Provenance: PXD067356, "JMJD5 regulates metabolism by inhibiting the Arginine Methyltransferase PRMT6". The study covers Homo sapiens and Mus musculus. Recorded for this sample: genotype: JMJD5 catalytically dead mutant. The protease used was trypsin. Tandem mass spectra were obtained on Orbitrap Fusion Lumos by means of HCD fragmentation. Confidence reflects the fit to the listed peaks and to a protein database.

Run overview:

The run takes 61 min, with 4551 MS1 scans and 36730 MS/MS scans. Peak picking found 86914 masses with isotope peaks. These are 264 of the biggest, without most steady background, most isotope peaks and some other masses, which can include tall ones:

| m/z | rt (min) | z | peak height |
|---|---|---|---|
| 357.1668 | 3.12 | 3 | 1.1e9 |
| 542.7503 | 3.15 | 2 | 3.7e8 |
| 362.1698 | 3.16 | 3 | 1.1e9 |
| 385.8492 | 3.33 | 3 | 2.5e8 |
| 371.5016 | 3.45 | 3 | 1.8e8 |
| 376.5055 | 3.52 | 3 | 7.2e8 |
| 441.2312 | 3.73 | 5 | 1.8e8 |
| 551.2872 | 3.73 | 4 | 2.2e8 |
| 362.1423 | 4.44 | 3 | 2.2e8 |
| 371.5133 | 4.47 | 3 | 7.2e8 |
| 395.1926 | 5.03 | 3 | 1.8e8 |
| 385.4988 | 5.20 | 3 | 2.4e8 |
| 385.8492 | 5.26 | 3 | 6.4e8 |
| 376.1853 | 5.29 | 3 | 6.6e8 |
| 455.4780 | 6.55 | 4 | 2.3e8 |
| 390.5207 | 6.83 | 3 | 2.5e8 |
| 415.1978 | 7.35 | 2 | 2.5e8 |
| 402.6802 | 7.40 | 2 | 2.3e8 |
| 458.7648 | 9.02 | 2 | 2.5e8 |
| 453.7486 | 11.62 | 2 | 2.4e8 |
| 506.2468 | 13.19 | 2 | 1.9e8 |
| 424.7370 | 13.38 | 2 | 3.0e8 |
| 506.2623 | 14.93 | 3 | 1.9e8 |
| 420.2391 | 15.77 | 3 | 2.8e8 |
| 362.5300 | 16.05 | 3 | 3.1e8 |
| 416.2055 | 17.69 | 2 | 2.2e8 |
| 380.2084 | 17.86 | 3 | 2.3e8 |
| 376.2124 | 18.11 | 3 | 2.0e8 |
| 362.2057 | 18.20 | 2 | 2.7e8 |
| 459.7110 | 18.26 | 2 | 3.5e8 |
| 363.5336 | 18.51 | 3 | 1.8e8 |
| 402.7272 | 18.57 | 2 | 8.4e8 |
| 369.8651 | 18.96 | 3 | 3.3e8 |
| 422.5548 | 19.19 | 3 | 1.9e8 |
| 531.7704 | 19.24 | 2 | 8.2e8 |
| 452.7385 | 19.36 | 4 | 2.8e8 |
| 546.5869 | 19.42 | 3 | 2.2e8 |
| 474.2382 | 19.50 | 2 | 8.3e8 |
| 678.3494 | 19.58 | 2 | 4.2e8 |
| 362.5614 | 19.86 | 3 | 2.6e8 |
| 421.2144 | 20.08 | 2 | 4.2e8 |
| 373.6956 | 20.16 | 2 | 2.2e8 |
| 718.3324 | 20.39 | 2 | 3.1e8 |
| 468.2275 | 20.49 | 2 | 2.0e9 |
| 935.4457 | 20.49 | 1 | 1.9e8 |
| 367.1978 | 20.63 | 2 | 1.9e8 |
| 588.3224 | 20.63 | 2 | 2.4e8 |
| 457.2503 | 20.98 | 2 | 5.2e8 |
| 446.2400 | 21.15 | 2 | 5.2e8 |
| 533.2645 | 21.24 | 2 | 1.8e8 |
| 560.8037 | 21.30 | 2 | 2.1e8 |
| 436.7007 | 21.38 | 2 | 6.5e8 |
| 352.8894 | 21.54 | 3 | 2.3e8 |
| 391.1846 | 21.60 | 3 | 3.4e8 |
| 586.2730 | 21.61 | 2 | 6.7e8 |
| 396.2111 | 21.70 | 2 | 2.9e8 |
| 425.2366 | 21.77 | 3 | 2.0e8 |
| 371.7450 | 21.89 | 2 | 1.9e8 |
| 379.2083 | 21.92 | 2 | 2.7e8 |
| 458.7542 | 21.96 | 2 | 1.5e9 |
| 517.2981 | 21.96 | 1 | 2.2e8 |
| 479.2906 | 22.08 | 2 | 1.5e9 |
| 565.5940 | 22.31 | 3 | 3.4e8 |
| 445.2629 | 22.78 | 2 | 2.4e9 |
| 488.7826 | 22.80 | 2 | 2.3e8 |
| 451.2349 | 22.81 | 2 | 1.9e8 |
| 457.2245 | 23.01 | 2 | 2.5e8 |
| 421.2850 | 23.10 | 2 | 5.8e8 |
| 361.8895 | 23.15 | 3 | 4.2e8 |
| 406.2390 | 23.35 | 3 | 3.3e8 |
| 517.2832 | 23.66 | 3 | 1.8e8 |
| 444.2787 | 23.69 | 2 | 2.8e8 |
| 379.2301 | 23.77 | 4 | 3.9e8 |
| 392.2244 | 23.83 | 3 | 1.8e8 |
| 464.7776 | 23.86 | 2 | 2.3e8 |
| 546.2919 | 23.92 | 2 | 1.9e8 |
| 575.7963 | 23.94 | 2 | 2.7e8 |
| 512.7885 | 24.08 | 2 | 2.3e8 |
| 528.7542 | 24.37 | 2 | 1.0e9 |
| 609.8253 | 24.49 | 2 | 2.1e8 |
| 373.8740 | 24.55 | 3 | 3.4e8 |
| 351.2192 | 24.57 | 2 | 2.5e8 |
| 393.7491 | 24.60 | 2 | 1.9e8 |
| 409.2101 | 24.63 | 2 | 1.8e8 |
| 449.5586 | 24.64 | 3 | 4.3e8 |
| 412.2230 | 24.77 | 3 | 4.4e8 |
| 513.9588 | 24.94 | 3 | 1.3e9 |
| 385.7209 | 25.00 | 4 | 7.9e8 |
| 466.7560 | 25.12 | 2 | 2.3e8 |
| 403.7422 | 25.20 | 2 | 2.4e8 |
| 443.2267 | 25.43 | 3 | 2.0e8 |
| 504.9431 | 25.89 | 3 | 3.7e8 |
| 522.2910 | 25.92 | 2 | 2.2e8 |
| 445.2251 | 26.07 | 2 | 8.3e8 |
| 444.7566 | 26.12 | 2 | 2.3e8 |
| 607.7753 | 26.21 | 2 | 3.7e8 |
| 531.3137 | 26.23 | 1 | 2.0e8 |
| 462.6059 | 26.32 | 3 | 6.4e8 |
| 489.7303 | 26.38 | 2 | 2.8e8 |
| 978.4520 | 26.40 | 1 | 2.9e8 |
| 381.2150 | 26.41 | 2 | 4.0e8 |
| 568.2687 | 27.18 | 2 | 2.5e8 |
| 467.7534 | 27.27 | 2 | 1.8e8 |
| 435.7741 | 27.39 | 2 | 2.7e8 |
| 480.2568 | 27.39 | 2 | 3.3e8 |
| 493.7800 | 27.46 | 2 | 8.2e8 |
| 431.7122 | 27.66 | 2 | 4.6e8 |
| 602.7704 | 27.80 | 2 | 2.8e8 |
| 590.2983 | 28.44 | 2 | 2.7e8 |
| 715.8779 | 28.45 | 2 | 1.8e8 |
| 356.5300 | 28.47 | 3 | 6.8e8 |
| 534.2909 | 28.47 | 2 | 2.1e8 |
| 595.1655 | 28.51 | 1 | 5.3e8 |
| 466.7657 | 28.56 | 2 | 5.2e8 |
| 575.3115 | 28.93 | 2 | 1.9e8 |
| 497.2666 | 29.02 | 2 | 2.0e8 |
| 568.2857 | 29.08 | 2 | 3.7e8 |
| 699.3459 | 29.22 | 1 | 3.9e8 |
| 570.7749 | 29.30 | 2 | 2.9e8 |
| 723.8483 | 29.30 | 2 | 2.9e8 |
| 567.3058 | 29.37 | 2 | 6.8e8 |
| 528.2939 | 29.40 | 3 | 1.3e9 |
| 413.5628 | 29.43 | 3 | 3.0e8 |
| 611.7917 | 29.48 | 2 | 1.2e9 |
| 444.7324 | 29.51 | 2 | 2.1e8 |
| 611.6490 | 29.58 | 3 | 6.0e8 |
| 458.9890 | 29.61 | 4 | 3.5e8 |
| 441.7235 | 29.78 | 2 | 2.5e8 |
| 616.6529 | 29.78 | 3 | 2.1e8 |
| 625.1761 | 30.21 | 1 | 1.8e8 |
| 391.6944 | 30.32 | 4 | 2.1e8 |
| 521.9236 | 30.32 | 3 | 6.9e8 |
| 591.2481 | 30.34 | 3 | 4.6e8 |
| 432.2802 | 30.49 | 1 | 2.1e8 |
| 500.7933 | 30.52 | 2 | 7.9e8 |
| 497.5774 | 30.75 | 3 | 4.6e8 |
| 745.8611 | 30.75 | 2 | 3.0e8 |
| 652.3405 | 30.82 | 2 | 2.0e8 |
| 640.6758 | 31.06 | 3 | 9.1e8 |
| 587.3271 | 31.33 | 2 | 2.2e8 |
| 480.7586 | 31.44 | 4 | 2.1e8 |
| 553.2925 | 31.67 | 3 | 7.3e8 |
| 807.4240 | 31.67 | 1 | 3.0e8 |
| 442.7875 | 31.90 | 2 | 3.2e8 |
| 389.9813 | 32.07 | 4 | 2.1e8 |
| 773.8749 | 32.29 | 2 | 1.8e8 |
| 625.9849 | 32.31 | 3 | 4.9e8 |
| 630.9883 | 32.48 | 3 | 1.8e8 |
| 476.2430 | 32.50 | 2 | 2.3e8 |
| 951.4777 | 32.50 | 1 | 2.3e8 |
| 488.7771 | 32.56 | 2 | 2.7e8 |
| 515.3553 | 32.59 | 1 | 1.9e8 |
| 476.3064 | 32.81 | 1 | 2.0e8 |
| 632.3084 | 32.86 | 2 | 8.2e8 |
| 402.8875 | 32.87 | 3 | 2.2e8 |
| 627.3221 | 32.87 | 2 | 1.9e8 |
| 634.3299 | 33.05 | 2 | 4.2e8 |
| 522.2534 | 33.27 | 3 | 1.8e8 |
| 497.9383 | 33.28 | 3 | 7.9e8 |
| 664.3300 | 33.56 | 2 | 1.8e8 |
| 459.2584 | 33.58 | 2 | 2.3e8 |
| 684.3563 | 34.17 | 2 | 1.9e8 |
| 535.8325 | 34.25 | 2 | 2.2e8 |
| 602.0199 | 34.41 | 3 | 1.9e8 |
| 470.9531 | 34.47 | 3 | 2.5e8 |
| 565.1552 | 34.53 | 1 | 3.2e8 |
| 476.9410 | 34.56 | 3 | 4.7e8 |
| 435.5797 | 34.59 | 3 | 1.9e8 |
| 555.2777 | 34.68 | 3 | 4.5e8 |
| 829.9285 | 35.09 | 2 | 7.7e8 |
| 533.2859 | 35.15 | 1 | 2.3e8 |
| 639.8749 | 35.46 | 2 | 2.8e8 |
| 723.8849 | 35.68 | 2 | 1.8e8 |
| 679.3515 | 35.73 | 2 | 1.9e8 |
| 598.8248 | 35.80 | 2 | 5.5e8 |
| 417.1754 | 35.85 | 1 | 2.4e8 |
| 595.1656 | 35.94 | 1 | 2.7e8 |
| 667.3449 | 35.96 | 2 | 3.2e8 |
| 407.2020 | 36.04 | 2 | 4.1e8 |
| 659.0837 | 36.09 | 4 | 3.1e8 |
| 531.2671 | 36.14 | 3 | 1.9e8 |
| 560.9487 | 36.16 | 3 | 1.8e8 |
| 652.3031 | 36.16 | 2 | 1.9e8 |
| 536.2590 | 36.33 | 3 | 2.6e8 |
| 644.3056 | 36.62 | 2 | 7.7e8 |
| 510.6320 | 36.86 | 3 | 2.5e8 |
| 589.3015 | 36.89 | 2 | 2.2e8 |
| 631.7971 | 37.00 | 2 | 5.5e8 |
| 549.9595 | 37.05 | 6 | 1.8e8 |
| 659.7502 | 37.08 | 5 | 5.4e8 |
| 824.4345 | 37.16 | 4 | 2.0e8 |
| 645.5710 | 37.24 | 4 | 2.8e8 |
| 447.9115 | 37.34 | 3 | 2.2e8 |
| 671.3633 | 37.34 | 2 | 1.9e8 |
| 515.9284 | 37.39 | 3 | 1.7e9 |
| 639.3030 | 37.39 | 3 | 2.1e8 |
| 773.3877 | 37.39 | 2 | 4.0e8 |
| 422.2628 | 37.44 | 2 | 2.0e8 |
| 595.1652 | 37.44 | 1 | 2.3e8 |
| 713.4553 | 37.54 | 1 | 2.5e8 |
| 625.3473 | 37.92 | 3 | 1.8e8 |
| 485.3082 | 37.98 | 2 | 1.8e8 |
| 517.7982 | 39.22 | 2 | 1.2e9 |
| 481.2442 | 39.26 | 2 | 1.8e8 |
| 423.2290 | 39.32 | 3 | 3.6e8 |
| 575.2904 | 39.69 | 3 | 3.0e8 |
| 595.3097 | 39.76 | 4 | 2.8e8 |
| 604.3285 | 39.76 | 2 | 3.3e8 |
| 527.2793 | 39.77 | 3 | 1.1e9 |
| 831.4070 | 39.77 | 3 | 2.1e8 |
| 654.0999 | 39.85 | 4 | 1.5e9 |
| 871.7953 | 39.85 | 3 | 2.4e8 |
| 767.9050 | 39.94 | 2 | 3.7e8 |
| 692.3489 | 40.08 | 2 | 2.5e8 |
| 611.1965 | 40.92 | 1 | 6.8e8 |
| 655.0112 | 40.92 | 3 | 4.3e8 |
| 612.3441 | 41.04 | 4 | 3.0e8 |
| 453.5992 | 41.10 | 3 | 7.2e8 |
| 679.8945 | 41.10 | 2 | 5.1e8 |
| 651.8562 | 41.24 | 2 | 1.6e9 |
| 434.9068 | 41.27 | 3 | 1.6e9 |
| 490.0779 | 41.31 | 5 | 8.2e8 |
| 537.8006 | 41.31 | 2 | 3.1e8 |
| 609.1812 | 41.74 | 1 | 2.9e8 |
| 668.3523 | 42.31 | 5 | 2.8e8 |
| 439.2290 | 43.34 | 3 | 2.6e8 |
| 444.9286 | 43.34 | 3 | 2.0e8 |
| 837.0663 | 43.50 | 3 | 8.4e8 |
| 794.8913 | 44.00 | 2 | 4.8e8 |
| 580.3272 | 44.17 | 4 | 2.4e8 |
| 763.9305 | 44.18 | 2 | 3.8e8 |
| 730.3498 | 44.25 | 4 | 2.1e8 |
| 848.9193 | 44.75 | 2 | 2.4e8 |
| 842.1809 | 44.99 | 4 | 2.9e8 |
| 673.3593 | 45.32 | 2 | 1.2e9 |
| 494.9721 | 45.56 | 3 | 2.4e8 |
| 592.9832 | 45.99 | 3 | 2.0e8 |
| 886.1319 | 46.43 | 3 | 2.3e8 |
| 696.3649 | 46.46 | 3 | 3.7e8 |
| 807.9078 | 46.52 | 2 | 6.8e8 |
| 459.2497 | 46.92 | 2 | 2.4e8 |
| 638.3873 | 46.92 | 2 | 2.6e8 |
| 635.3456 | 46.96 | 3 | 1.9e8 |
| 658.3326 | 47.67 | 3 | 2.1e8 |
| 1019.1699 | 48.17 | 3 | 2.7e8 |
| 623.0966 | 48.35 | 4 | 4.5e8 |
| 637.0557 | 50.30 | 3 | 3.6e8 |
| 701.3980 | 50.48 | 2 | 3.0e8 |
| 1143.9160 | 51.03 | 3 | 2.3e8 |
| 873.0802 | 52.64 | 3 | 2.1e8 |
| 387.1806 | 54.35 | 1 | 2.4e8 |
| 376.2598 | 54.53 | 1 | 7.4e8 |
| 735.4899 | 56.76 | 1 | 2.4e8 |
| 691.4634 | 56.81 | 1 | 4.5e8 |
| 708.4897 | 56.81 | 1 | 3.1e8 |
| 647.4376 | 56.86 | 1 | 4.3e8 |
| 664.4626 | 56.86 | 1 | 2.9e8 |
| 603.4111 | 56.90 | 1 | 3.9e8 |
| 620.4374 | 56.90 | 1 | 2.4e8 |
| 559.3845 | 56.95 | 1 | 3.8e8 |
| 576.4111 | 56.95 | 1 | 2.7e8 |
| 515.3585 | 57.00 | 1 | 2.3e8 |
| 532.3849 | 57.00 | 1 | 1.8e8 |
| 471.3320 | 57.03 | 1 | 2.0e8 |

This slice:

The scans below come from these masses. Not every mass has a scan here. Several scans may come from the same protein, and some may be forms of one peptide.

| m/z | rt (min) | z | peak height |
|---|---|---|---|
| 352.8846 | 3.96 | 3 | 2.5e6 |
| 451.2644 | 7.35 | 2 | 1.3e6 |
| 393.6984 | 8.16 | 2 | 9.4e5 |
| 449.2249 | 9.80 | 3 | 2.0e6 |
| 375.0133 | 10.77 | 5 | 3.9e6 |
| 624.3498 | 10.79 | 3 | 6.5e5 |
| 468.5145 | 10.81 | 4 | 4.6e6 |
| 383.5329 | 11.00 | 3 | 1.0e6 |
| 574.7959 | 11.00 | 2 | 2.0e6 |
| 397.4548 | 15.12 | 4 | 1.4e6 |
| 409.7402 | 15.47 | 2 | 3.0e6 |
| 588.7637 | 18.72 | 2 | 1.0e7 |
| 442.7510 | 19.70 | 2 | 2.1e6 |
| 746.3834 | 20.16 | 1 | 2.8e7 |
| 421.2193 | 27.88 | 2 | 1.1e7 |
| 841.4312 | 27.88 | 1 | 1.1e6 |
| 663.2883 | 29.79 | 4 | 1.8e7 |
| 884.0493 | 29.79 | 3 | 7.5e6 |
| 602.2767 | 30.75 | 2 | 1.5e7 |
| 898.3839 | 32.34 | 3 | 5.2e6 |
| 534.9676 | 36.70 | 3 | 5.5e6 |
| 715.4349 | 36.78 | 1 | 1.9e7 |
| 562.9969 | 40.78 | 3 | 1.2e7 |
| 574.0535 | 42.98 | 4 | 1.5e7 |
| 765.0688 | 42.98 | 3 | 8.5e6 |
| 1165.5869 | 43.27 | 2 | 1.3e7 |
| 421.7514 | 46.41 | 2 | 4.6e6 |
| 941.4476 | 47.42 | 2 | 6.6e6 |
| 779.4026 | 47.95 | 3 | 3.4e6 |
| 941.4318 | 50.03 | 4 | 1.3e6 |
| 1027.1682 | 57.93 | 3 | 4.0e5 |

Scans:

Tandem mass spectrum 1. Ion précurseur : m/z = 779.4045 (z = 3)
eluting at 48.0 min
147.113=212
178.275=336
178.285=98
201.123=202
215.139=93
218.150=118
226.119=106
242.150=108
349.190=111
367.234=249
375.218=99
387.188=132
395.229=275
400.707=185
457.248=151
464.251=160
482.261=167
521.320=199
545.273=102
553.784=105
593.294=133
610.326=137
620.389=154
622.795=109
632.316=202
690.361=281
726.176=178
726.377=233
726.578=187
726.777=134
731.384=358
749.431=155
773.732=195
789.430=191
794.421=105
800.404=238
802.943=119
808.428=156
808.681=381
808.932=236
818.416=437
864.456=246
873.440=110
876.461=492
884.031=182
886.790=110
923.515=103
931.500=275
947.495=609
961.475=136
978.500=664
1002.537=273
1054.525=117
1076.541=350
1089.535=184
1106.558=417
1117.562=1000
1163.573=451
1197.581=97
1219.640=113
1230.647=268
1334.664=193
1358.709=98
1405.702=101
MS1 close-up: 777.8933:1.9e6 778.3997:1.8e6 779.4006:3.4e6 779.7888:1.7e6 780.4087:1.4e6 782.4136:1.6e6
Assignment: (carb)-GRVFEVSLADLQNDEVAFRK
Est. probability: 30%
Next best: something unlisted, 70%
Protein: Small ribosomal subunit protein eS1 (RPS3A, P61247), if the peptide is right
Annotated peaks:
1117.562,b10
978.500,y8
818.416,b7
1106.558,y9
731.384,b6
931.500,b8
1002.537,b9
1230.647,b11
864.456,y7
800.404,b7-H2O
147.113,y1
201.123,internal SL
632.316,b5
521.320,y4
773.732,prec-NH3+++
1334.664,y11
400.707,b7-H2O++
1089.535,y9-NH3
749.431,y6
620.389,y5
457.248,b8-H2O++
610.326,y10++
961.475,y8-NH3
387.188,internal SLAD
1219.640,y10
242.150,internal LQ
553.784,y9++
545.273,y9-NH3++
1405.702,y12
375.218,y6++
1358.709,b12

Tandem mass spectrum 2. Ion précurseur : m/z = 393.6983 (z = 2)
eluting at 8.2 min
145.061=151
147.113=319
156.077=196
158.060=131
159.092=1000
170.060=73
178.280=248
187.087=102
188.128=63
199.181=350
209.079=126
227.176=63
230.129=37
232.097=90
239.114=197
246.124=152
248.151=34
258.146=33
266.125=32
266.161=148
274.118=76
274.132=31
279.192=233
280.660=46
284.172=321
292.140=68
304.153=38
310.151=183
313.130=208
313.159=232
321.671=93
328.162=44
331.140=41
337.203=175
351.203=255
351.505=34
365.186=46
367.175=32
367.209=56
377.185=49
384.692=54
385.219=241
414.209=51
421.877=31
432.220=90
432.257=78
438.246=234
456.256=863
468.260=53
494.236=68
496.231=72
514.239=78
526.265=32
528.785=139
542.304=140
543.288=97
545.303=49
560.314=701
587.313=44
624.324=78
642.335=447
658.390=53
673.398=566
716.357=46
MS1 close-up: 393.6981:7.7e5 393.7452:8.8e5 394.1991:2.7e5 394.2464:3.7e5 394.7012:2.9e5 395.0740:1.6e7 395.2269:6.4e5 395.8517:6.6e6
Assignment: GSWATHK
Est. probability: 99%
Protein: Methionine aminopeptidase 1 (METAP1, P53582)
Annotated peaks:
159.092,W immonium
456.256,y4
642.335,y5
284.172,y2
147.113,y1
385.219,y3
438.246,y4-H2O
313.159,y5-NH3++
313.130,b3-H2O
239.114,internal TH
310.151,internal ATH
246.124,internal SW-CO
145.061,b2
266.161,y2-H2O
321.671,y5++
624.324,y5-H2O
274.118,internal SW
496.231,internal WATH
292.140,internal ATH-H2O
367.209,y3-H2O
384.692,prec-H2O++
365.186,y6++
331.140,b3

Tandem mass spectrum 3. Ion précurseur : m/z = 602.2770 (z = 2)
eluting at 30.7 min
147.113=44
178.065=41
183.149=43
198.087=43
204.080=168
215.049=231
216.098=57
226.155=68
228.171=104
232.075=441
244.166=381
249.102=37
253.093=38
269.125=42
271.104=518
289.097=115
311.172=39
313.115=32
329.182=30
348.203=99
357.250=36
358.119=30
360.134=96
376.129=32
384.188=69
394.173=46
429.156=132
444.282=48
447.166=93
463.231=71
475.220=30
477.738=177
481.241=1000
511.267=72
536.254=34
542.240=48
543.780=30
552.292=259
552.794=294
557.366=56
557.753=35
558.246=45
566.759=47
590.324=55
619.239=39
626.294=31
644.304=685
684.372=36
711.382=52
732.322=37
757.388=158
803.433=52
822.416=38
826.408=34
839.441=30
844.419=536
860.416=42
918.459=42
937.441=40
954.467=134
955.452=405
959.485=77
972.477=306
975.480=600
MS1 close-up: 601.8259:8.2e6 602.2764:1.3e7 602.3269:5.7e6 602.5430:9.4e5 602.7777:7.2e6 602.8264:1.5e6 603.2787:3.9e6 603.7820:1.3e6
Assignment: AC(cam)QSIYPLHD
Est. probability: 99%
Protein: Small ribosomal subunit protein eS1 (RPS3A, P61247)
Annotated peaks:
481.241,y4
644.304,y5
844.419,y7
271.104,y2
232.075,b2
955.452,y8-NH3
972.477,y8
477.738,y8-H2O++
204.080,a2
757.388,y6
954.467,y8-H2O
429.156,b4-H2O
289.097,internal C(cam)Q
348.203,internal PLH
360.134,b3
447.166,b4
511.267,internal YPLH
463.231,y4-H2O
384.188,y3
216.098,internal QS
542.240,b5-H2O
566.759,y9++
558.246,y9-NH3++
198.087,internal QS-H2O
311.172,internal QSI-H2O
253.093,y2-H2O
557.753,y9-H2O++
826.408,y7-H2O
376.129,internal C(cam)QS
626.294,y5-H2O
329.182,internal QSI
358.119,internal C(cam)QS-H2O

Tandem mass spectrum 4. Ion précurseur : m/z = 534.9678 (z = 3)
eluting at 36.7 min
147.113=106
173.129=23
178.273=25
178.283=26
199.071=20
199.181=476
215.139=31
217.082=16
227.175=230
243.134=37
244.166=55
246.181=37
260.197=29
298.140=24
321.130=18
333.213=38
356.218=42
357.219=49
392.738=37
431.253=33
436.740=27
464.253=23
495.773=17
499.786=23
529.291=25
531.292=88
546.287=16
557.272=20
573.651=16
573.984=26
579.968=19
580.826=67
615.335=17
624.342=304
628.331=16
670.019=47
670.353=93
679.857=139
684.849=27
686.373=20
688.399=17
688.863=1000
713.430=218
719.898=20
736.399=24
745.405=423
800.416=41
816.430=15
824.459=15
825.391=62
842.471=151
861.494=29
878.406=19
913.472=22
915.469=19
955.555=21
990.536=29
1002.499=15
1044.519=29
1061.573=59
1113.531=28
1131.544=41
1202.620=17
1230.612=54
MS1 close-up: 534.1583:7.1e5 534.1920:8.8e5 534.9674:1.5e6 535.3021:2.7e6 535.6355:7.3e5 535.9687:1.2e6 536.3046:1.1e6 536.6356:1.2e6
Assignment: ILESVAEGRALMSVK
Est. probability: 99%
Protein: Probable ATP-dependent RNA helicase DDX41 (DDX41, Q9UJV9)
Annotated peaks:
688.863,y13++
199.181,a2
745.405,y14++
624.342,y12++
227.175,b2
679.857,y13-H2O++
147.113,y1
670.353,b13-H2O++
531.292,y10++
580.826,y11++
1061.573,y10
356.218,b3
333.213,y3
243.134,internal LE
246.181,y2
431.253,y8++
215.139,internal LE-CO
990.536,y9
861.494,y8
529.291,prec-NH3+++
736.399,y14-H2O++
464.253,y4
199.071,internal ES-H2O
615.335,y12-H2O++
495.773,y9++
217.082,internal ES

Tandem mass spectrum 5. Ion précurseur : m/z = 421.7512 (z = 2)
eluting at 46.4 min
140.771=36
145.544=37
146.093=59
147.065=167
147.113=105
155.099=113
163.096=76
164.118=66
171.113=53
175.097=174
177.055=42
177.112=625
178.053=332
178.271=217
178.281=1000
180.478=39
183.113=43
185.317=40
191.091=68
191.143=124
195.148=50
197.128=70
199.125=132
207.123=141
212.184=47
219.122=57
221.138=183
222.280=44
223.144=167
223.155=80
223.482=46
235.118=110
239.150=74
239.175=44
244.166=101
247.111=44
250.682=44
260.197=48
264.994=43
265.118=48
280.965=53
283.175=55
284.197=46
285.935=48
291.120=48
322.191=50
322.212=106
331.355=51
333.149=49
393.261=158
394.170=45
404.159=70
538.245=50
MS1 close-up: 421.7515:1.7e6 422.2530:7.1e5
Assignment: unassigned

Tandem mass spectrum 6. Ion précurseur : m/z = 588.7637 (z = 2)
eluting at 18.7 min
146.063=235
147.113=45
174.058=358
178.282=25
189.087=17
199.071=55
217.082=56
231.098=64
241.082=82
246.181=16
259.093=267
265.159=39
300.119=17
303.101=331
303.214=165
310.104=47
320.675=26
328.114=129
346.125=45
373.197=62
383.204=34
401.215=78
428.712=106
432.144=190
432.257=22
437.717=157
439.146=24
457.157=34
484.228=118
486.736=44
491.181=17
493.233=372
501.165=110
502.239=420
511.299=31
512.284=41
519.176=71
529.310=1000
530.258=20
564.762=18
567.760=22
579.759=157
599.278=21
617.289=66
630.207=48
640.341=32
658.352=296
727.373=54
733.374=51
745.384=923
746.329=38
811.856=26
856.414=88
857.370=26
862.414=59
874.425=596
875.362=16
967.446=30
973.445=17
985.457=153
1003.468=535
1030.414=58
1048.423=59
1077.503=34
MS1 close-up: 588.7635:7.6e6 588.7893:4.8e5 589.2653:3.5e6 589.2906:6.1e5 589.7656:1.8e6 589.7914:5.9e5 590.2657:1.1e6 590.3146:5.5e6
Assignment: (ac)-MEESEPERK
Est. probability: 99%
Protein: Probable ATP-dependent RNA helicase DDX41 (DDX41, Q9UJV9)
Annotated peaks:
529.310,y4
745.384,y6
874.425,y7
1003.468,y8
502.239,y8++
493.233,y8-H2O++
174.058,b1
303.101,b2
658.352,y5
259.093,internal EE
146.063,a1
432.144,b3
303.214,y2
437.717,y7++
579.759,prec-H2O++
985.457,y8-H2O
328.114,internal EES-H2O
501.165,b4-H2O
428.712,y7-H2O++
856.414,y7-H2O
241.082,internal EE-H2O
519.176,b4
231.098,internal EE-CO
373.197,y6++
1030.414,b8
217.082,internal ES
199.071,internal ES-H2O
727.373,y6-H2O
630.207,b5-H2O
346.125,internal EES
147.113,y1
512.284,y4-NH3
265.159,y4++
383.204,internal PER
640.341,y5-H2O
511.299,y4-H2O
320.675,y5-H2O++
432.257,y3
491.181,a4
189.087,internal ES-CO

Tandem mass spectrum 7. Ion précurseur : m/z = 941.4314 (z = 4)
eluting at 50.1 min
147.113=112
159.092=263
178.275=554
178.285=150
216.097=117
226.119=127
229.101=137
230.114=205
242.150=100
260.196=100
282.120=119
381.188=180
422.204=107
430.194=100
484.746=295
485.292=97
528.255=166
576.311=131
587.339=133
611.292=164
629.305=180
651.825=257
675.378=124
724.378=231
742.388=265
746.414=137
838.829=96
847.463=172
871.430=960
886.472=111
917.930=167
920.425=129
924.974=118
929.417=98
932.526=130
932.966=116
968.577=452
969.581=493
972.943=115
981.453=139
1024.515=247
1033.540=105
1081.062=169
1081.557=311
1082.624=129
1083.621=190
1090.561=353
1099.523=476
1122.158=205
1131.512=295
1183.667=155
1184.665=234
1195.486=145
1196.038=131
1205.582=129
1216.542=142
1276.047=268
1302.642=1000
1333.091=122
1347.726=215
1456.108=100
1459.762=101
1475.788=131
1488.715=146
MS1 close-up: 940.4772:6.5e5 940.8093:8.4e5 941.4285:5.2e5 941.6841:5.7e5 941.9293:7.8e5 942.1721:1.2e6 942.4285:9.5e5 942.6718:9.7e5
Assignment: SGHVFTIEPMIC(cam)EGGWQDETWPDGWTAVTRDGK
Est. probability: 99%
Protein: Methionine aminopeptidase 1 (METAP1, P53582)
Annotated peaks:
1302.642,y12
871.430,b8
1099.523,b10
1090.561,y10
484.746,b9++
1131.512,y20++
1276.047,y22++
742.388,b7
159.092,y4+++
651.825,y12++
724.378,b7-H2O
629.305,b6
381.188,b4
847.463,y8
528.255,b5
611.292,b6-H2O
1488.715,y13
981.453,y17++
229.101,internal PM
746.414,y7
576.311,y5
1196.038,y21++
1205.582,y11
675.378,y6
282.120,b3
972.943,y17-NH3++
147.113,y1
1033.540,y9
Another precursor seems to contribute: TQAEIEQEMATLQYTNPQLLEQLK (3+), giving b2 230.114, y2 260.196, b4 430.194, b8 929.417, y8 968.577, y9 1082.624, y10 1183.667

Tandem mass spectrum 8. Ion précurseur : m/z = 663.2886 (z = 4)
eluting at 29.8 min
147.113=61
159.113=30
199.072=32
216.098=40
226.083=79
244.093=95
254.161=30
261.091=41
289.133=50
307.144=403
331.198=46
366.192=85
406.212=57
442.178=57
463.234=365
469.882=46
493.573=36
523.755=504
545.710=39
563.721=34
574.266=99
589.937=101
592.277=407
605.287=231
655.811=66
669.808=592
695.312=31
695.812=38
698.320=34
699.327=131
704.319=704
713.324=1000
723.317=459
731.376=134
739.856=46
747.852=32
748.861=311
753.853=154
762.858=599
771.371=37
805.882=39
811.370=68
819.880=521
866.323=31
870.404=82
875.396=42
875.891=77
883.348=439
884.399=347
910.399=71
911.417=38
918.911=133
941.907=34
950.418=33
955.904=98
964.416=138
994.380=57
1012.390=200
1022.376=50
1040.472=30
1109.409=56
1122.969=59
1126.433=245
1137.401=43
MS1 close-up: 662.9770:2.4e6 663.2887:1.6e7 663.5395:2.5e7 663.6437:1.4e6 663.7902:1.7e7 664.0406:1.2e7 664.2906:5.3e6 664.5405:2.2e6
Assignment: RPEGRTYADYESVNEC(cam)MEGVC(cam)K
Est. probability: 99%
Protein: Enhancer of rudimentary homolog (ERH, P84090)
Annotated peaks:
713.324,b12++
704.319,b12-H2O++
762.858,b13++
669.808,b11++
819.880,b14++
523.755,b9++
723.317,y6
883.348,y7
592.277,y5
307.144,y2
463.234,y4
884.399,b15++
1126.433,y9
605.287,b10++
1012.390,y8
753.853,b13-H2O++
964.416,b16++
589.937,b15+++
574.266,y5-H2O
955.904,b16-NH3++
244.093,internal NE
226.083,internal NE-H2O
875.891,b15-NH3++
811.370,b14-NH3++
147.113,y1
1122.969,b19++
994.380,y8-H2O
442.178,y7++
406.212,y3
1109.409,y9-NH3
289.133,y2-H2O
875.396,b15-H2O++
261.091,internal ME
216.098,internal NE-CO
563.721,y9++
866.323,y7-NH3
254.161,b2

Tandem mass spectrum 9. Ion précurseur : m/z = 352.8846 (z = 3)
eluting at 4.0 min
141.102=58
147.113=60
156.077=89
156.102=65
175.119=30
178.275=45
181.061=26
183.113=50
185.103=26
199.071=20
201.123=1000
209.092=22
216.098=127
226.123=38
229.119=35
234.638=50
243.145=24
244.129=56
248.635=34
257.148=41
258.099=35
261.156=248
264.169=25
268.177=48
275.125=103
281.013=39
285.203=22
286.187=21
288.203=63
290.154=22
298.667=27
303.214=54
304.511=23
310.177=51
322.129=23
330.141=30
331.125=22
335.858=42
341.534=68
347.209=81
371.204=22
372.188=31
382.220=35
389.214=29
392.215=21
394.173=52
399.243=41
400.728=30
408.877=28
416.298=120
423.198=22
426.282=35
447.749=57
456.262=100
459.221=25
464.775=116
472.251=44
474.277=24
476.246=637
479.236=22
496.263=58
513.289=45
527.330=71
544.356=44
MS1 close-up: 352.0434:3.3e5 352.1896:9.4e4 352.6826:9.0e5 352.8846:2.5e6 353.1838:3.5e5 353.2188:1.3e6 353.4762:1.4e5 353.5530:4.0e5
Assignment: KRNNQIRK
Est. probability: 99%
Protein: Small ribosomal subunit protein eS1 (RPS3A, P61247)
Annotated peaks:
416.298,y3
464.775,y7++
456.262,y7-NH3++
347.209,prec-NH3+++
527.330,y4-NH3
147.113,y1
496.263,b4-NH3
303.214,y2
268.177,b2-NH3
513.289,b4
544.356,y4
257.148,b4++
399.243,b3
382.220,b3-NH3
248.635,b4-NH3++
264.169,y4-NH3++
285.203,b2
286.187,y2-NH3

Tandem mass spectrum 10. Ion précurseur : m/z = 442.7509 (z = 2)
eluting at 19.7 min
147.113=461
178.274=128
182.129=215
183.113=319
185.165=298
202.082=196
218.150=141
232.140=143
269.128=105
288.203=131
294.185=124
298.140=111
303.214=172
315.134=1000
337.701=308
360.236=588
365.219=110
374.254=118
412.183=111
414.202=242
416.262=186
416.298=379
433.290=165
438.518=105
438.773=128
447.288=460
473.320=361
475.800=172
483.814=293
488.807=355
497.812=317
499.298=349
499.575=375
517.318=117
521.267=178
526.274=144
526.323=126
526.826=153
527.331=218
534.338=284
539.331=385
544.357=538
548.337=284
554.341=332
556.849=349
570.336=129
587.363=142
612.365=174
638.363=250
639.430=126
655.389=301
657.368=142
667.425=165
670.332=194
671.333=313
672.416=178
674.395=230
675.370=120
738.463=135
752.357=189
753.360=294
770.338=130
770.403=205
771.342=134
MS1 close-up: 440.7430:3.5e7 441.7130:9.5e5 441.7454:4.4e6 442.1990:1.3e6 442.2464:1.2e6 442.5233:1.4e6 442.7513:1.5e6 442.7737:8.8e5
Assignment: (pyro)-QVSNIGRK
Est. probability: 99%
Protein: Probable ATP-dependent RNA helicase DDX41 (DDX41, Q9UJV9)
Annotated peaks:
360.236,y3
147.113,y1
473.320,y4
183.113,a2
337.701,y6++
674.395,y6
303.214,y2
657.368,y6-NH3
587.363,y5
570.336,y5-NH3
294.185,y5++
412.183,b4
298.140,b3

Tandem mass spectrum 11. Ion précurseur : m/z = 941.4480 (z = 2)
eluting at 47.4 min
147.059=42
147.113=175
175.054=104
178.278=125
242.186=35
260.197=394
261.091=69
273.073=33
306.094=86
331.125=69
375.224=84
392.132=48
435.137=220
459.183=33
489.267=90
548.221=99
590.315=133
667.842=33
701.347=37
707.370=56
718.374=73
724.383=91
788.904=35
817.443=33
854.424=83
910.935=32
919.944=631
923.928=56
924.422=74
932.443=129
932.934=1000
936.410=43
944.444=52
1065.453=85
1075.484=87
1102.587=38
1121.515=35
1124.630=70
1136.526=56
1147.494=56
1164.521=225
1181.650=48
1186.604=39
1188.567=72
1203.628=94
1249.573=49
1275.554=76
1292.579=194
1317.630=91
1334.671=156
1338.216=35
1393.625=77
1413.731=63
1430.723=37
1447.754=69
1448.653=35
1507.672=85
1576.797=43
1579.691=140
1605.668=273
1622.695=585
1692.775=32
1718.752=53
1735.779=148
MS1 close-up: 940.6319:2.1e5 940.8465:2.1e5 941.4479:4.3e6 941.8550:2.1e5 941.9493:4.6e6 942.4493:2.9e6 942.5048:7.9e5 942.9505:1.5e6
Assignment: (carb)-MMEIMTREVQTNDLK
Est. probability: 90%
Protein: Small ribosomal subunit protein eS1 (RPS3A, P61247)
Annotated peaks:
932.934,prec-NH3++
1622.695,b13
260.197,y2
1605.668,b13-NH3
1164.521,b9
435.137,b3
1292.579,b10
147.113,y1
1334.671,y11
1735.779,b14
590.315,y5
932.443,prec-H2O++
175.054,b1
548.221,b4
1203.628,y10
724.383,y12++
489.267,y4
306.094,b2
1065.453,b8
1507.672,b12
375.224,y3
854.424,y14++
1393.625,b11
1275.554,b10-NH3
718.374,y6
261.091,internal ME
1447.754,y12
331.125,internal TND
1147.494,b9-NH3
1136.526,a9
1718.752,b14-NH3
1576.797,y13
936.410,b7
147.059,a1
1186.604,y10-NH3
1102.587,y9
1430.723,y12-NH3
701.347,y6-NH3
242.186,y2-H2O
788.904,y13++
667.842,y11++
817.443,y7
459.183,internal QTND

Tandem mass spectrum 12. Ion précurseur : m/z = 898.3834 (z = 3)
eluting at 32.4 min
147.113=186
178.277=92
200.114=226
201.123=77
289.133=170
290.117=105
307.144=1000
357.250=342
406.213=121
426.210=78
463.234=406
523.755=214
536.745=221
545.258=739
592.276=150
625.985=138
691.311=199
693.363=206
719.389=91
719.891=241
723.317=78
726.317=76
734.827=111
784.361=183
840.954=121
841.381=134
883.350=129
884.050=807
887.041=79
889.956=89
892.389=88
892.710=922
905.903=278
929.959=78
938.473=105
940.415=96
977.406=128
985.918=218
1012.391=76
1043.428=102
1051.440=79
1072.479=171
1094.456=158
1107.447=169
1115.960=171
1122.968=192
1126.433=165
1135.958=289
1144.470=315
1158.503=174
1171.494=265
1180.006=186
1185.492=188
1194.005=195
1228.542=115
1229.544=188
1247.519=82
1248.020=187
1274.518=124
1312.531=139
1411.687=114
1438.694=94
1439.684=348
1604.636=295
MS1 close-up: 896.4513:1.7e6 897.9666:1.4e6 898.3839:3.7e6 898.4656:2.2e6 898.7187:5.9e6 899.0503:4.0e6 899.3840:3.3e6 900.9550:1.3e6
Relative to scan 8, the neutral mass is about 43.00 Da heavier. The peaks in common include that scan's y2, y3, y4, y5, y6, y7, y8 and y9. Shifted by that mass, divided by the ion's charge: scan 8's b9++ to 545.258, b11++ to 691.311, b12++ to 734.827, b13++ to 784.361, b14++ to 841.381.
Assignment: (carb)-RPEGRTYADYESVNEC(cam)MEGVC(cam)K
Est. probability: 80%
Next best: something unlisted, 20%
Protein: Enhancer of rudimentary homolog (ERH, P84090), if the peptide is right
Annotated peaks:
307.144,y2
892.710,prec-NH3+++
545.258,b9++
463.234,y4
1144.470,b19++
1604.636,y13
1135.958,b19-NH3++
905.903,b15++
200.114,b1
536.745,b9-NH3++
985.918,b16++
691.311,b11++
1194.005,b20++
1185.492,b20-NH3++
1248.020,y21++ isotope
147.113,y1
784.361,b13++
1072.479,b9-NH3
1115.960,b18++
289.133,y2-H2O
1107.447,b18-NH3++
1126.433,y9
592.276,y5
1312.531,y11
841.381,b14++
883.350,y7
406.213,y3
734.827,b12++
290.117,y2-NH3
892.389,prec-H2O+++
1247.519,y21++
1051.440,b17++
426.210,b3
723.317,y6
726.317,b12-NH3++
1012.391,y8

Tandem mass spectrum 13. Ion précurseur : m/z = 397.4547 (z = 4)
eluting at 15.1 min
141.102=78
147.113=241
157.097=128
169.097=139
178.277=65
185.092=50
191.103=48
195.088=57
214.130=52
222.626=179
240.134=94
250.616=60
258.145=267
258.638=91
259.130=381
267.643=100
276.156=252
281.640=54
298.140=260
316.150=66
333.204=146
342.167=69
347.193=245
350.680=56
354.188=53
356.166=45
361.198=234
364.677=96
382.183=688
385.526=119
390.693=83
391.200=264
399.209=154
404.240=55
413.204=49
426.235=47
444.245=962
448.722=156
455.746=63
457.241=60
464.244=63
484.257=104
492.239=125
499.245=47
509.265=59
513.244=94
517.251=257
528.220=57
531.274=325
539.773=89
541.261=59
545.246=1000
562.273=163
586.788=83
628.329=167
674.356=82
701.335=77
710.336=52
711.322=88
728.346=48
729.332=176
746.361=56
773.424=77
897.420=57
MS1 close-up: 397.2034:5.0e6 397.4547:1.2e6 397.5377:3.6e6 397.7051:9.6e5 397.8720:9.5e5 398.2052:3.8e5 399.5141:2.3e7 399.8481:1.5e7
Assignment: RGFMQGHVNRQEK
Est. probability: 99%
Protein: ATP-dependent DNA/RNA helicase DHX36 (DHX36, Q9H2U1)
Annotated peaks:
259.130,y2-NH3
258.145,y2-H2O
276.156,y2
147.113,y1
361.198,b3
333.204,a3
492.239,b4
484.257,y8++
539.773,y9-NH3++
674.356,y5
773.424,y6
464.244,a4
455.746,y7++
214.130,b2
Another precursor seems to contribute: QNRYPSPAEK (3+), giving y3 347.193, b3 399.209, y4 444.245, y5 531.274, b4 562.273, y6 628.329, b6 746.361

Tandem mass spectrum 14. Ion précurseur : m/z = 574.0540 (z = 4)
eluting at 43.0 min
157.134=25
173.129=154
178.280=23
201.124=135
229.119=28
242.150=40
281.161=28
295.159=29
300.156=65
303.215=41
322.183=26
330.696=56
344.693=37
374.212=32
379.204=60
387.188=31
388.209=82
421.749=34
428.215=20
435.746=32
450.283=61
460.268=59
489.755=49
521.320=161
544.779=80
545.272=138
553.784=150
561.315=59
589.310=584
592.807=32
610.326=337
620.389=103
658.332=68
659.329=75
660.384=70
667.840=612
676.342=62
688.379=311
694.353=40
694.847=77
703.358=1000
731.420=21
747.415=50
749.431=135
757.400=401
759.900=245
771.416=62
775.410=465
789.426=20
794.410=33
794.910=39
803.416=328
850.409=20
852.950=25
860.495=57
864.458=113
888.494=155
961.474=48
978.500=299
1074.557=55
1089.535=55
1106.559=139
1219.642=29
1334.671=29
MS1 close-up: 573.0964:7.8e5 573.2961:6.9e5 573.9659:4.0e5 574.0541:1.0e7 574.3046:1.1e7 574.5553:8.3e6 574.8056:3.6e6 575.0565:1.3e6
Assignment: GRVFEVSLADLQNDEVAFRK
Est. probability: 99%
Protein: Small ribosomal subunit protein eS1 (RPS3A, P61247)
Annotated peaks:
703.358,y12++
667.840,y11++
589.310,b5
775.410,b7
757.400,b7-H2O
610.326,y10++
803.416,y14++
688.379,b6
978.500,y8
759.900,y13++
521.320,y4
888.494,b8
173.129,internal SL-CO
553.784,y9++
1106.559,y9
545.272,y9-NH3++
201.124,internal SL
749.431,y6
864.458,y7
620.389,y5
388.209,b7++
544.779,y9-H2O++
694.847,y12-NH3++
659.329,y11-NH3++
660.384,a6
300.156,internal LAD
450.283,y3
379.204,b7-H2O++
561.315,a5
460.268,b4
860.495,a8
1089.535,y9-NH3
1074.557,b10
747.415,a7
489.755,y8++
961.474,y8-NH3
303.215,y2
694.353,y12-H2O++
242.150,internal LQ
794.910,y14-NH3++
344.693,b6++
794.410,y14-H2O++
435.746,b8-H2O++
387.188,internal SLAD
1219.642,y10
1334.671,y11
295.159,b5++
229.119,internal EV
852.950,y15++
731.420,y6-H2O
428.215,internal ADLQ

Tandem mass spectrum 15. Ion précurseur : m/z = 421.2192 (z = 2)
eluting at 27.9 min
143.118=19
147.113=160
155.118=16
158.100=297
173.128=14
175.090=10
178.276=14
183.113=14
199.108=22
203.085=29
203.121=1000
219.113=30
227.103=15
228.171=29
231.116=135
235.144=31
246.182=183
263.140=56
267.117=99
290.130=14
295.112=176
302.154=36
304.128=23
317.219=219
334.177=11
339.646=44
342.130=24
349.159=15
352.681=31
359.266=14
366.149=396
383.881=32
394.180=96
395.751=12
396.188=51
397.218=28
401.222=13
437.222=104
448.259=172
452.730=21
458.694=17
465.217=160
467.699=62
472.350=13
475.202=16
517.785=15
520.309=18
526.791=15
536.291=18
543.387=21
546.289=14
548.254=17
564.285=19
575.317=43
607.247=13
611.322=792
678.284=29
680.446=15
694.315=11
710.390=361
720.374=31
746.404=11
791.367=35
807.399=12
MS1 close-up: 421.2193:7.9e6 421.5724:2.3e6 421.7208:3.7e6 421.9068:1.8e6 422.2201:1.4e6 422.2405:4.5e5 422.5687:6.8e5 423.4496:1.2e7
Assignment: MVYMAVK
Est. probability: 99%
Protein: Zinc finger protein 711 (ZNF711, Q9Y462)
Annotated peaks:
203.121,a2
611.322,y5
366.149,internal YMA
710.390,y6
317.219,y3
246.182,y2
295.112,internal YM
448.259,y4
147.113,y1
465.217,internal VYMA
231.116,b2
267.117,internal YM-CO
394.180,b3
263.140,internal VY
302.154,internal MAV
235.144,internal VY-CO
203.085,internal MA
228.171,y2-H2O
175.090,internal MA-CO
Another precursor seems to contribute: IPEDQHALLVK (3+), giving y3 359.266, y4 472.350, y5 543.387, y6 680.446, b7 791.367

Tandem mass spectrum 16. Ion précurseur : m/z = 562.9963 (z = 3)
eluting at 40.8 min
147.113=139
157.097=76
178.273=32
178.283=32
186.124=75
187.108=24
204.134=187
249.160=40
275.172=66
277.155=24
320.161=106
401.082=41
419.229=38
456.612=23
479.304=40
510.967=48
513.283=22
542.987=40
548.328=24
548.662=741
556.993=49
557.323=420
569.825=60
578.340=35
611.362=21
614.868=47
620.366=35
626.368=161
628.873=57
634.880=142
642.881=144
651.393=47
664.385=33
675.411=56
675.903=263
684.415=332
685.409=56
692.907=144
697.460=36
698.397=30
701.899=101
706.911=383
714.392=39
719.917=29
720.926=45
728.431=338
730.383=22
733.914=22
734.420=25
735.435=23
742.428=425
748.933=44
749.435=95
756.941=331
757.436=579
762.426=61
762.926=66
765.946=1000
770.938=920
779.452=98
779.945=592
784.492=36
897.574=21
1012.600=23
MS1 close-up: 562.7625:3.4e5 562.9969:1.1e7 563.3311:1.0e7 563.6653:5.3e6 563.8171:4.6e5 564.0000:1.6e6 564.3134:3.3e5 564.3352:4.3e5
Assignment: (carb)-IYVLLRRQAQQAGK
Est. probability: 90%
Protein: Enhancer of rudimentary homolog (ERH, P84090)
Annotated peaks:
765.946,y13++
770.938,b13++
757.436,y13-NH3++
742.428,b12++
557.323,prec-NH3+++
706.911,b11++
684.415,y12++
675.903,y12-NH3++
204.134,y2
626.368,y11-NH3++
642.881,b10++
634.880,y11++
147.113,y1
320.161,b2
157.097,b1
186.124,y2-H2O
275.172,y3
762.926,b13-NH3++ isotope
762.426,b13-NH3++
569.825,y10-NH3++
556.993,prec-H2O+++
510.967,y13+++
479.304,b7++
419.229,b3
578.340,y10++
698.397,b11-NH3++
734.420,b12-NH3++ isotope
187.108,y2-NH3
456.612,y12+++
733.914,b12-NH3++
730.383,y7
513.283,y9-NH3++

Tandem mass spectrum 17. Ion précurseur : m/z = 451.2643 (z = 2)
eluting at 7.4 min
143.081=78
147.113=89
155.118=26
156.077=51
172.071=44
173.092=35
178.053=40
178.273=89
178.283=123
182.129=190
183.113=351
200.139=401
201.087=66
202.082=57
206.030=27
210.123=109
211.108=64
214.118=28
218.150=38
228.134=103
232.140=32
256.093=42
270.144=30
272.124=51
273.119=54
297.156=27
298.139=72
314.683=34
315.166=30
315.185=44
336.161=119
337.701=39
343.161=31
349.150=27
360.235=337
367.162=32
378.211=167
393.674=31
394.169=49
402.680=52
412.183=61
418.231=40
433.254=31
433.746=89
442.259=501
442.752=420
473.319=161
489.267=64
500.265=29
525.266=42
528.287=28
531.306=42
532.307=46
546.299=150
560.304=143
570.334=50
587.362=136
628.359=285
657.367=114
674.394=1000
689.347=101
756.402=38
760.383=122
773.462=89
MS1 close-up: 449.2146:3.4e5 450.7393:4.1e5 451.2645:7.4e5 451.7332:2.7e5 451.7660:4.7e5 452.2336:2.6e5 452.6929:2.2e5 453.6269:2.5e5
Against scan 10, this peptide measures about 17.03 Da heavier. Shared peaks include that scan's y1, y3, y4, y5, y6 and y6++. Moved by the same mass: scan 10's b3 to 315.166.
Assignment: QVSNIGRK
Est. probability: 99%
Protein: Probable ATP-dependent RNA helicase DDX41 (DDX41, Q9UJV9)
Annotated peaks:
674.394,y6
442.259,prec-H2O++
442.752,prec-NH3++
200.139,a2
360.235,y3
378.211,b7++
473.319,y4
587.362,y5
657.367,y6-NH3
210.123,b2-H2O
228.134,b2
147.113,y1
773.462,y7
298.139,b3-NH3
211.108,b2-NH3
412.183,b4-NH3
202.082,internal SN
570.334,y5-NH3
525.266,b5-NH3
337.701,y6++
315.166,b3
297.156,b3-H2O

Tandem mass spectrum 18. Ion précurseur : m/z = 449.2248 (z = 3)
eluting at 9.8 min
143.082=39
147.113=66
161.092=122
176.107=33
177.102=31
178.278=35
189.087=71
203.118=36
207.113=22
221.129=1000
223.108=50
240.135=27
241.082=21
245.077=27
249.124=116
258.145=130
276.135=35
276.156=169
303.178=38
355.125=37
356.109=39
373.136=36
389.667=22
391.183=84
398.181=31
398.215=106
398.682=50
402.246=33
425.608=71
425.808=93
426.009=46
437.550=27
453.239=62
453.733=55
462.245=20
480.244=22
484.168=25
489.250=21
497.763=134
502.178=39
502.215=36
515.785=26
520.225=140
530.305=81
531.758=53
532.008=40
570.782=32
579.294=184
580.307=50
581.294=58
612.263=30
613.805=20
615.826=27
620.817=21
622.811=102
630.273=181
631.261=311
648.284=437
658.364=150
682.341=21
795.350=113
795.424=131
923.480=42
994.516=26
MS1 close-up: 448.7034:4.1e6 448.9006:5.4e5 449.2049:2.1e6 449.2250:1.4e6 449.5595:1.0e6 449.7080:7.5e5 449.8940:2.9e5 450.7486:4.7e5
Assignment: TSYAQHQQVRQ
Est. probability: 99%
Protein: Small ribosomal subunit protein eS1 (RPS3A, P61247)
Annotated peaks:
579.294,y9++
658.364,y5
497.763,y8++
795.424,y6
161.092,a2
398.215,y6++
622.811,y10++
530.305,y4
189.087,b2
453.733,y7-NH3++
923.480,y7
303.178,y2
402.246,y3
570.782,y9-NH3++
994.516,y8
489.250,y8-NH3++
462.245,y7++
613.805,y10-H2O++

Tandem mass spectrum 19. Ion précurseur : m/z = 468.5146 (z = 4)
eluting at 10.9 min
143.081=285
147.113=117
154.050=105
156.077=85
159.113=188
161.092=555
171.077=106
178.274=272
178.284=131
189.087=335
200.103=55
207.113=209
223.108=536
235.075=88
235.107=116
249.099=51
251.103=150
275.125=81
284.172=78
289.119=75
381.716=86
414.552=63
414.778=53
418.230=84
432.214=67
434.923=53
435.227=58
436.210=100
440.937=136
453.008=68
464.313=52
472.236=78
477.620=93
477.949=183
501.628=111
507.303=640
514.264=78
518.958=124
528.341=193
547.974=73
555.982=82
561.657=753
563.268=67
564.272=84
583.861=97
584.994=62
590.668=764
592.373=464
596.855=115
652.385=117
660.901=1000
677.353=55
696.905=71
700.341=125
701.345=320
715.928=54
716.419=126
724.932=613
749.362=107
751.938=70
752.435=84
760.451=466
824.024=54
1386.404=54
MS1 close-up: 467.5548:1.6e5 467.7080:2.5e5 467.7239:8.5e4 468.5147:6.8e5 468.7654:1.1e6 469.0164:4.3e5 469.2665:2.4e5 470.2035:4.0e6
Compared with scan 18, the neutral mass is about 525.38 Da heavier. The peaks in common include that scan's b2. Moved by the same mass, divided by the ion's charge: that scan's y6++ to 660.901 (y10++ here), y7++ to 724.932 (y11++ here), y8++ to 760.451 (y12++ here).
Assignment: TSYAQHQQVRQIRKK
Est. probability: 99%
Protein: Small ribosomal subunit protein eS1 (RPS3A, P61247)
Annotated peaks:
660.901,y10++
590.668,y14+++
561.657,y13+++
507.303,y12+++
724.932,y11++
161.092,a2
223.108,internal SY-CO
760.451,y12++
592.373,y9++
189.087,b2
207.113,internal YA-CO
528.341,y8++
251.103,internal SY
440.937,y10+++
716.419,y11-NH3++
147.113,y1
652.385,y10-NH3++
235.107,internal YA
171.077,b2-H2O
583.861,y9-NH3++
752.435,y12-NH3++ isotope
751.938,y12-NH3++
200.103,internal AQ
414.778,y6++
464.313,y7++

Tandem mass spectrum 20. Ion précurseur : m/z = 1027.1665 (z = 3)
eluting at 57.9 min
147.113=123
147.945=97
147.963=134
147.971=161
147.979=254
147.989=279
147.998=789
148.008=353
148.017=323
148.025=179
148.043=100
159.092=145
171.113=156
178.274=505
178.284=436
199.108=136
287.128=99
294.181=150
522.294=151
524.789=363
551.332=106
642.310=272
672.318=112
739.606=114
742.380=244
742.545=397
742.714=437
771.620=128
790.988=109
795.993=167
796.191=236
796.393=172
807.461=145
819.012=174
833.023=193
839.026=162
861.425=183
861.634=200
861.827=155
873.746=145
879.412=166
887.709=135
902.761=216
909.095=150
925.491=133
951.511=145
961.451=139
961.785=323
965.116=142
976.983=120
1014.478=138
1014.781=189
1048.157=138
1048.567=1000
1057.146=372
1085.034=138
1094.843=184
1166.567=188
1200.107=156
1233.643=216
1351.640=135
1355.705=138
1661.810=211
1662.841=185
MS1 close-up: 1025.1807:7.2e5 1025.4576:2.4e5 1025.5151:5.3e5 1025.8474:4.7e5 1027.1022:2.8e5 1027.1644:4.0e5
Assignment: none found

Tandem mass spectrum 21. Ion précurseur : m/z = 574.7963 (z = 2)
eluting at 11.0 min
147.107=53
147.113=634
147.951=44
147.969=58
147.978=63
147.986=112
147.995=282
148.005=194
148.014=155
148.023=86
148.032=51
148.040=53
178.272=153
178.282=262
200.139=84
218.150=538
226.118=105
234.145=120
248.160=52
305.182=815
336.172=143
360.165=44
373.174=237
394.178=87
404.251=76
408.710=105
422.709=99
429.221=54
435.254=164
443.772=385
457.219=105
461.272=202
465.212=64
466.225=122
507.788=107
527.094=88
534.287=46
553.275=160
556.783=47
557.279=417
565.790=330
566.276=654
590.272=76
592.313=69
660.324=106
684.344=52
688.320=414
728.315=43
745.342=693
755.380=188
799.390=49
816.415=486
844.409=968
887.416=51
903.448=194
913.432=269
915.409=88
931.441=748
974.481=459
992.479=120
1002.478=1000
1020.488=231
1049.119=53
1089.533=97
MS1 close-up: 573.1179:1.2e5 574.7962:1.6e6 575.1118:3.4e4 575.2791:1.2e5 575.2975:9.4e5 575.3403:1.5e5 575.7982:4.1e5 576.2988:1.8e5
Assignment: RSANQMGVSAK
Est. probability: 99%
Protein: Mediator of RNA polymerase II transcription subunit 27 (MED27, Q6P2C8)
Annotated peaks:
1002.478,b10
844.409,b8
305.182,y3
931.441,b9
745.342,b7
147.113,y1
218.150,y2
816.415,a8
974.481,y10-H2O
557.279,b5
688.320,b6
565.790,prec-H2O++
913.432,b9-H2O
373.174,b7++
461.272,y5
903.448,a9
466.225,b9++
992.479,y10
660.324,a6
457.219,b9-H2O++
422.709,b8++
200.139,y2-H2O
404.251,y4
592.313,y6
429.221,b4
728.315,b7-NH3

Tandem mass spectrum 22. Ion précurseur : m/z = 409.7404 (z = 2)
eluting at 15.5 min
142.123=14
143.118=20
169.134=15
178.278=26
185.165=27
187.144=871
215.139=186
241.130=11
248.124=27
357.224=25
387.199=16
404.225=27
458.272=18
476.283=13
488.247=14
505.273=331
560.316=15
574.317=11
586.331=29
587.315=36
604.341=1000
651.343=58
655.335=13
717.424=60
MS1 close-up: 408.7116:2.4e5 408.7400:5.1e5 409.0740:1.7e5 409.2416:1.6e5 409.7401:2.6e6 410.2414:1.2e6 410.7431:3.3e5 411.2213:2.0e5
Assignment: TLVTRTQ
Est. probability: 99%
Protein: Small ribosomal subunit protein eS1 (RPS3A, P61247)
Annotated peaks:
604.341,y5
187.144,a2
505.273,y4
215.139,b2
717.424,y6
587.315,y5-NH3
586.331,y5-H2O
404.225,y3
248.124,y2
357.224,internal VTR
458.272,internal VTRT
387.199,y3-NH3
488.247,y4-NH3

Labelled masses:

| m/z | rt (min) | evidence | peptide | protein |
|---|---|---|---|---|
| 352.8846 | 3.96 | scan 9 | KRNNQIRK | RPS3A |
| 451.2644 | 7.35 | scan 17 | QVSNIGRK | DDX41 |
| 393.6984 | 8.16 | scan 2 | GSWATHK | METAP1 |
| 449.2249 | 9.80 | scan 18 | TSYAQHQQVRQ | RPS3A |
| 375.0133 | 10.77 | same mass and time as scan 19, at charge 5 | TSYAQHQQVRQIRKK | RPS3A |
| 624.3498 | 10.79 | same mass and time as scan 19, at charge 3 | TSYAQHQQVRQIRKK | RPS3A |
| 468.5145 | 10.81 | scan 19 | TSYAQHQQVRQIRKK | RPS3A |
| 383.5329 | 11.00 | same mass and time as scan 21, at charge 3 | RSANQMGVSAK | MED27 |
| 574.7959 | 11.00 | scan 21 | RSANQMGVSAK | MED27 |
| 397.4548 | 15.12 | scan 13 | RGFMQGHVNRQEK | DHX36 |
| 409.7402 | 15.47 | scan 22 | TLVTRTQ | RPS3A |
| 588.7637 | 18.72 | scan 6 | (ac)-MEESEPERK | DDX41 |
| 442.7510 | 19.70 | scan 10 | (pyro)-QVSNIGRK | DDX41 |
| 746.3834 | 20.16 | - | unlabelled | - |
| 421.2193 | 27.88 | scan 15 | MVYMAVK | ZNF711 |
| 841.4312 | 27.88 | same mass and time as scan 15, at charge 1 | MVYMAVK | ZNF711 |
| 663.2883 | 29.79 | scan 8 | RPEGRTYADYESVNEC(cam)MEGVC(cam)K | ERH |
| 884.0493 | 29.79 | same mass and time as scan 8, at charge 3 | RPEGRTYADYESVNEC(cam)MEGVC(cam)K | ERH |
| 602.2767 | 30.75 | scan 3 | AC(cam)QSIYPLHD | RPS3A |
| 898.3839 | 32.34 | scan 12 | (carb)-RPEGRTYADYESVNEC(cam)MEGVC(cam)K (uncertain) | ERH, if the peptide is right |
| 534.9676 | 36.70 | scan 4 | ILESVAEGRALMSVK | DDX41 |
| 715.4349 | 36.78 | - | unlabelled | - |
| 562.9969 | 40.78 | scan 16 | (carb)-IYVLLRRQAQQAGK | ERH |
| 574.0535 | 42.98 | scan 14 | GRVFEVSLADLQNDEVAFRK | RPS3A |
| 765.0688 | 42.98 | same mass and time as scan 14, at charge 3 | GRVFEVSLADLQNDEVAFRK | RPS3A |
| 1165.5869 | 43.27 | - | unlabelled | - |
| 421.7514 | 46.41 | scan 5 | unlabelled | - |
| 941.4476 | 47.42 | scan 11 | (carb)-MMEIMTREVQTNDLK | RPS3A |
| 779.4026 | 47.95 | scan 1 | (carb)-GRVFEVSLADLQNDEVAFRK (only a guess) | RPS3A, if the peptide is right |
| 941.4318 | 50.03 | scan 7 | SGHVFTIEPMIC(cam)EGGWQDETWPDGWTAVTRDGK | METAP1 |
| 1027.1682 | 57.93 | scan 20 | unlabelled | - |

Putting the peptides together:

- Scans 2 and 7: 2 peptides of Methionine aminopeptidase 1 (METAP1, P53582). These scans cover residues 43-49 and 320-352 of its 386 residues.
- Scans 3, 9, 11, 14, 18, 19 and 22: 7 peptides of Small ribosomal subunit protein eS1 (RPS3A, P61247). These scans cover residues 47-53, 64-83, 145-182 and 200-209 of its 264 residues. Scan 1 may belong here too.
- Scans 4, 6, 10 and 17: 3 peptides of Probable ATP-dependent RNA helicase DDX41 (DDX41, Q9UJV9). These scans cover residues 1-9, 116-130 and 605-612 of its 622 residues.
- Scans 8 and 16: 2 peptides of Enhancer of rudimentary homolog (ERH, P84090). These scans cover residues 13-34 and 91-104 of its 104 residues. Scan 12 may belong here too.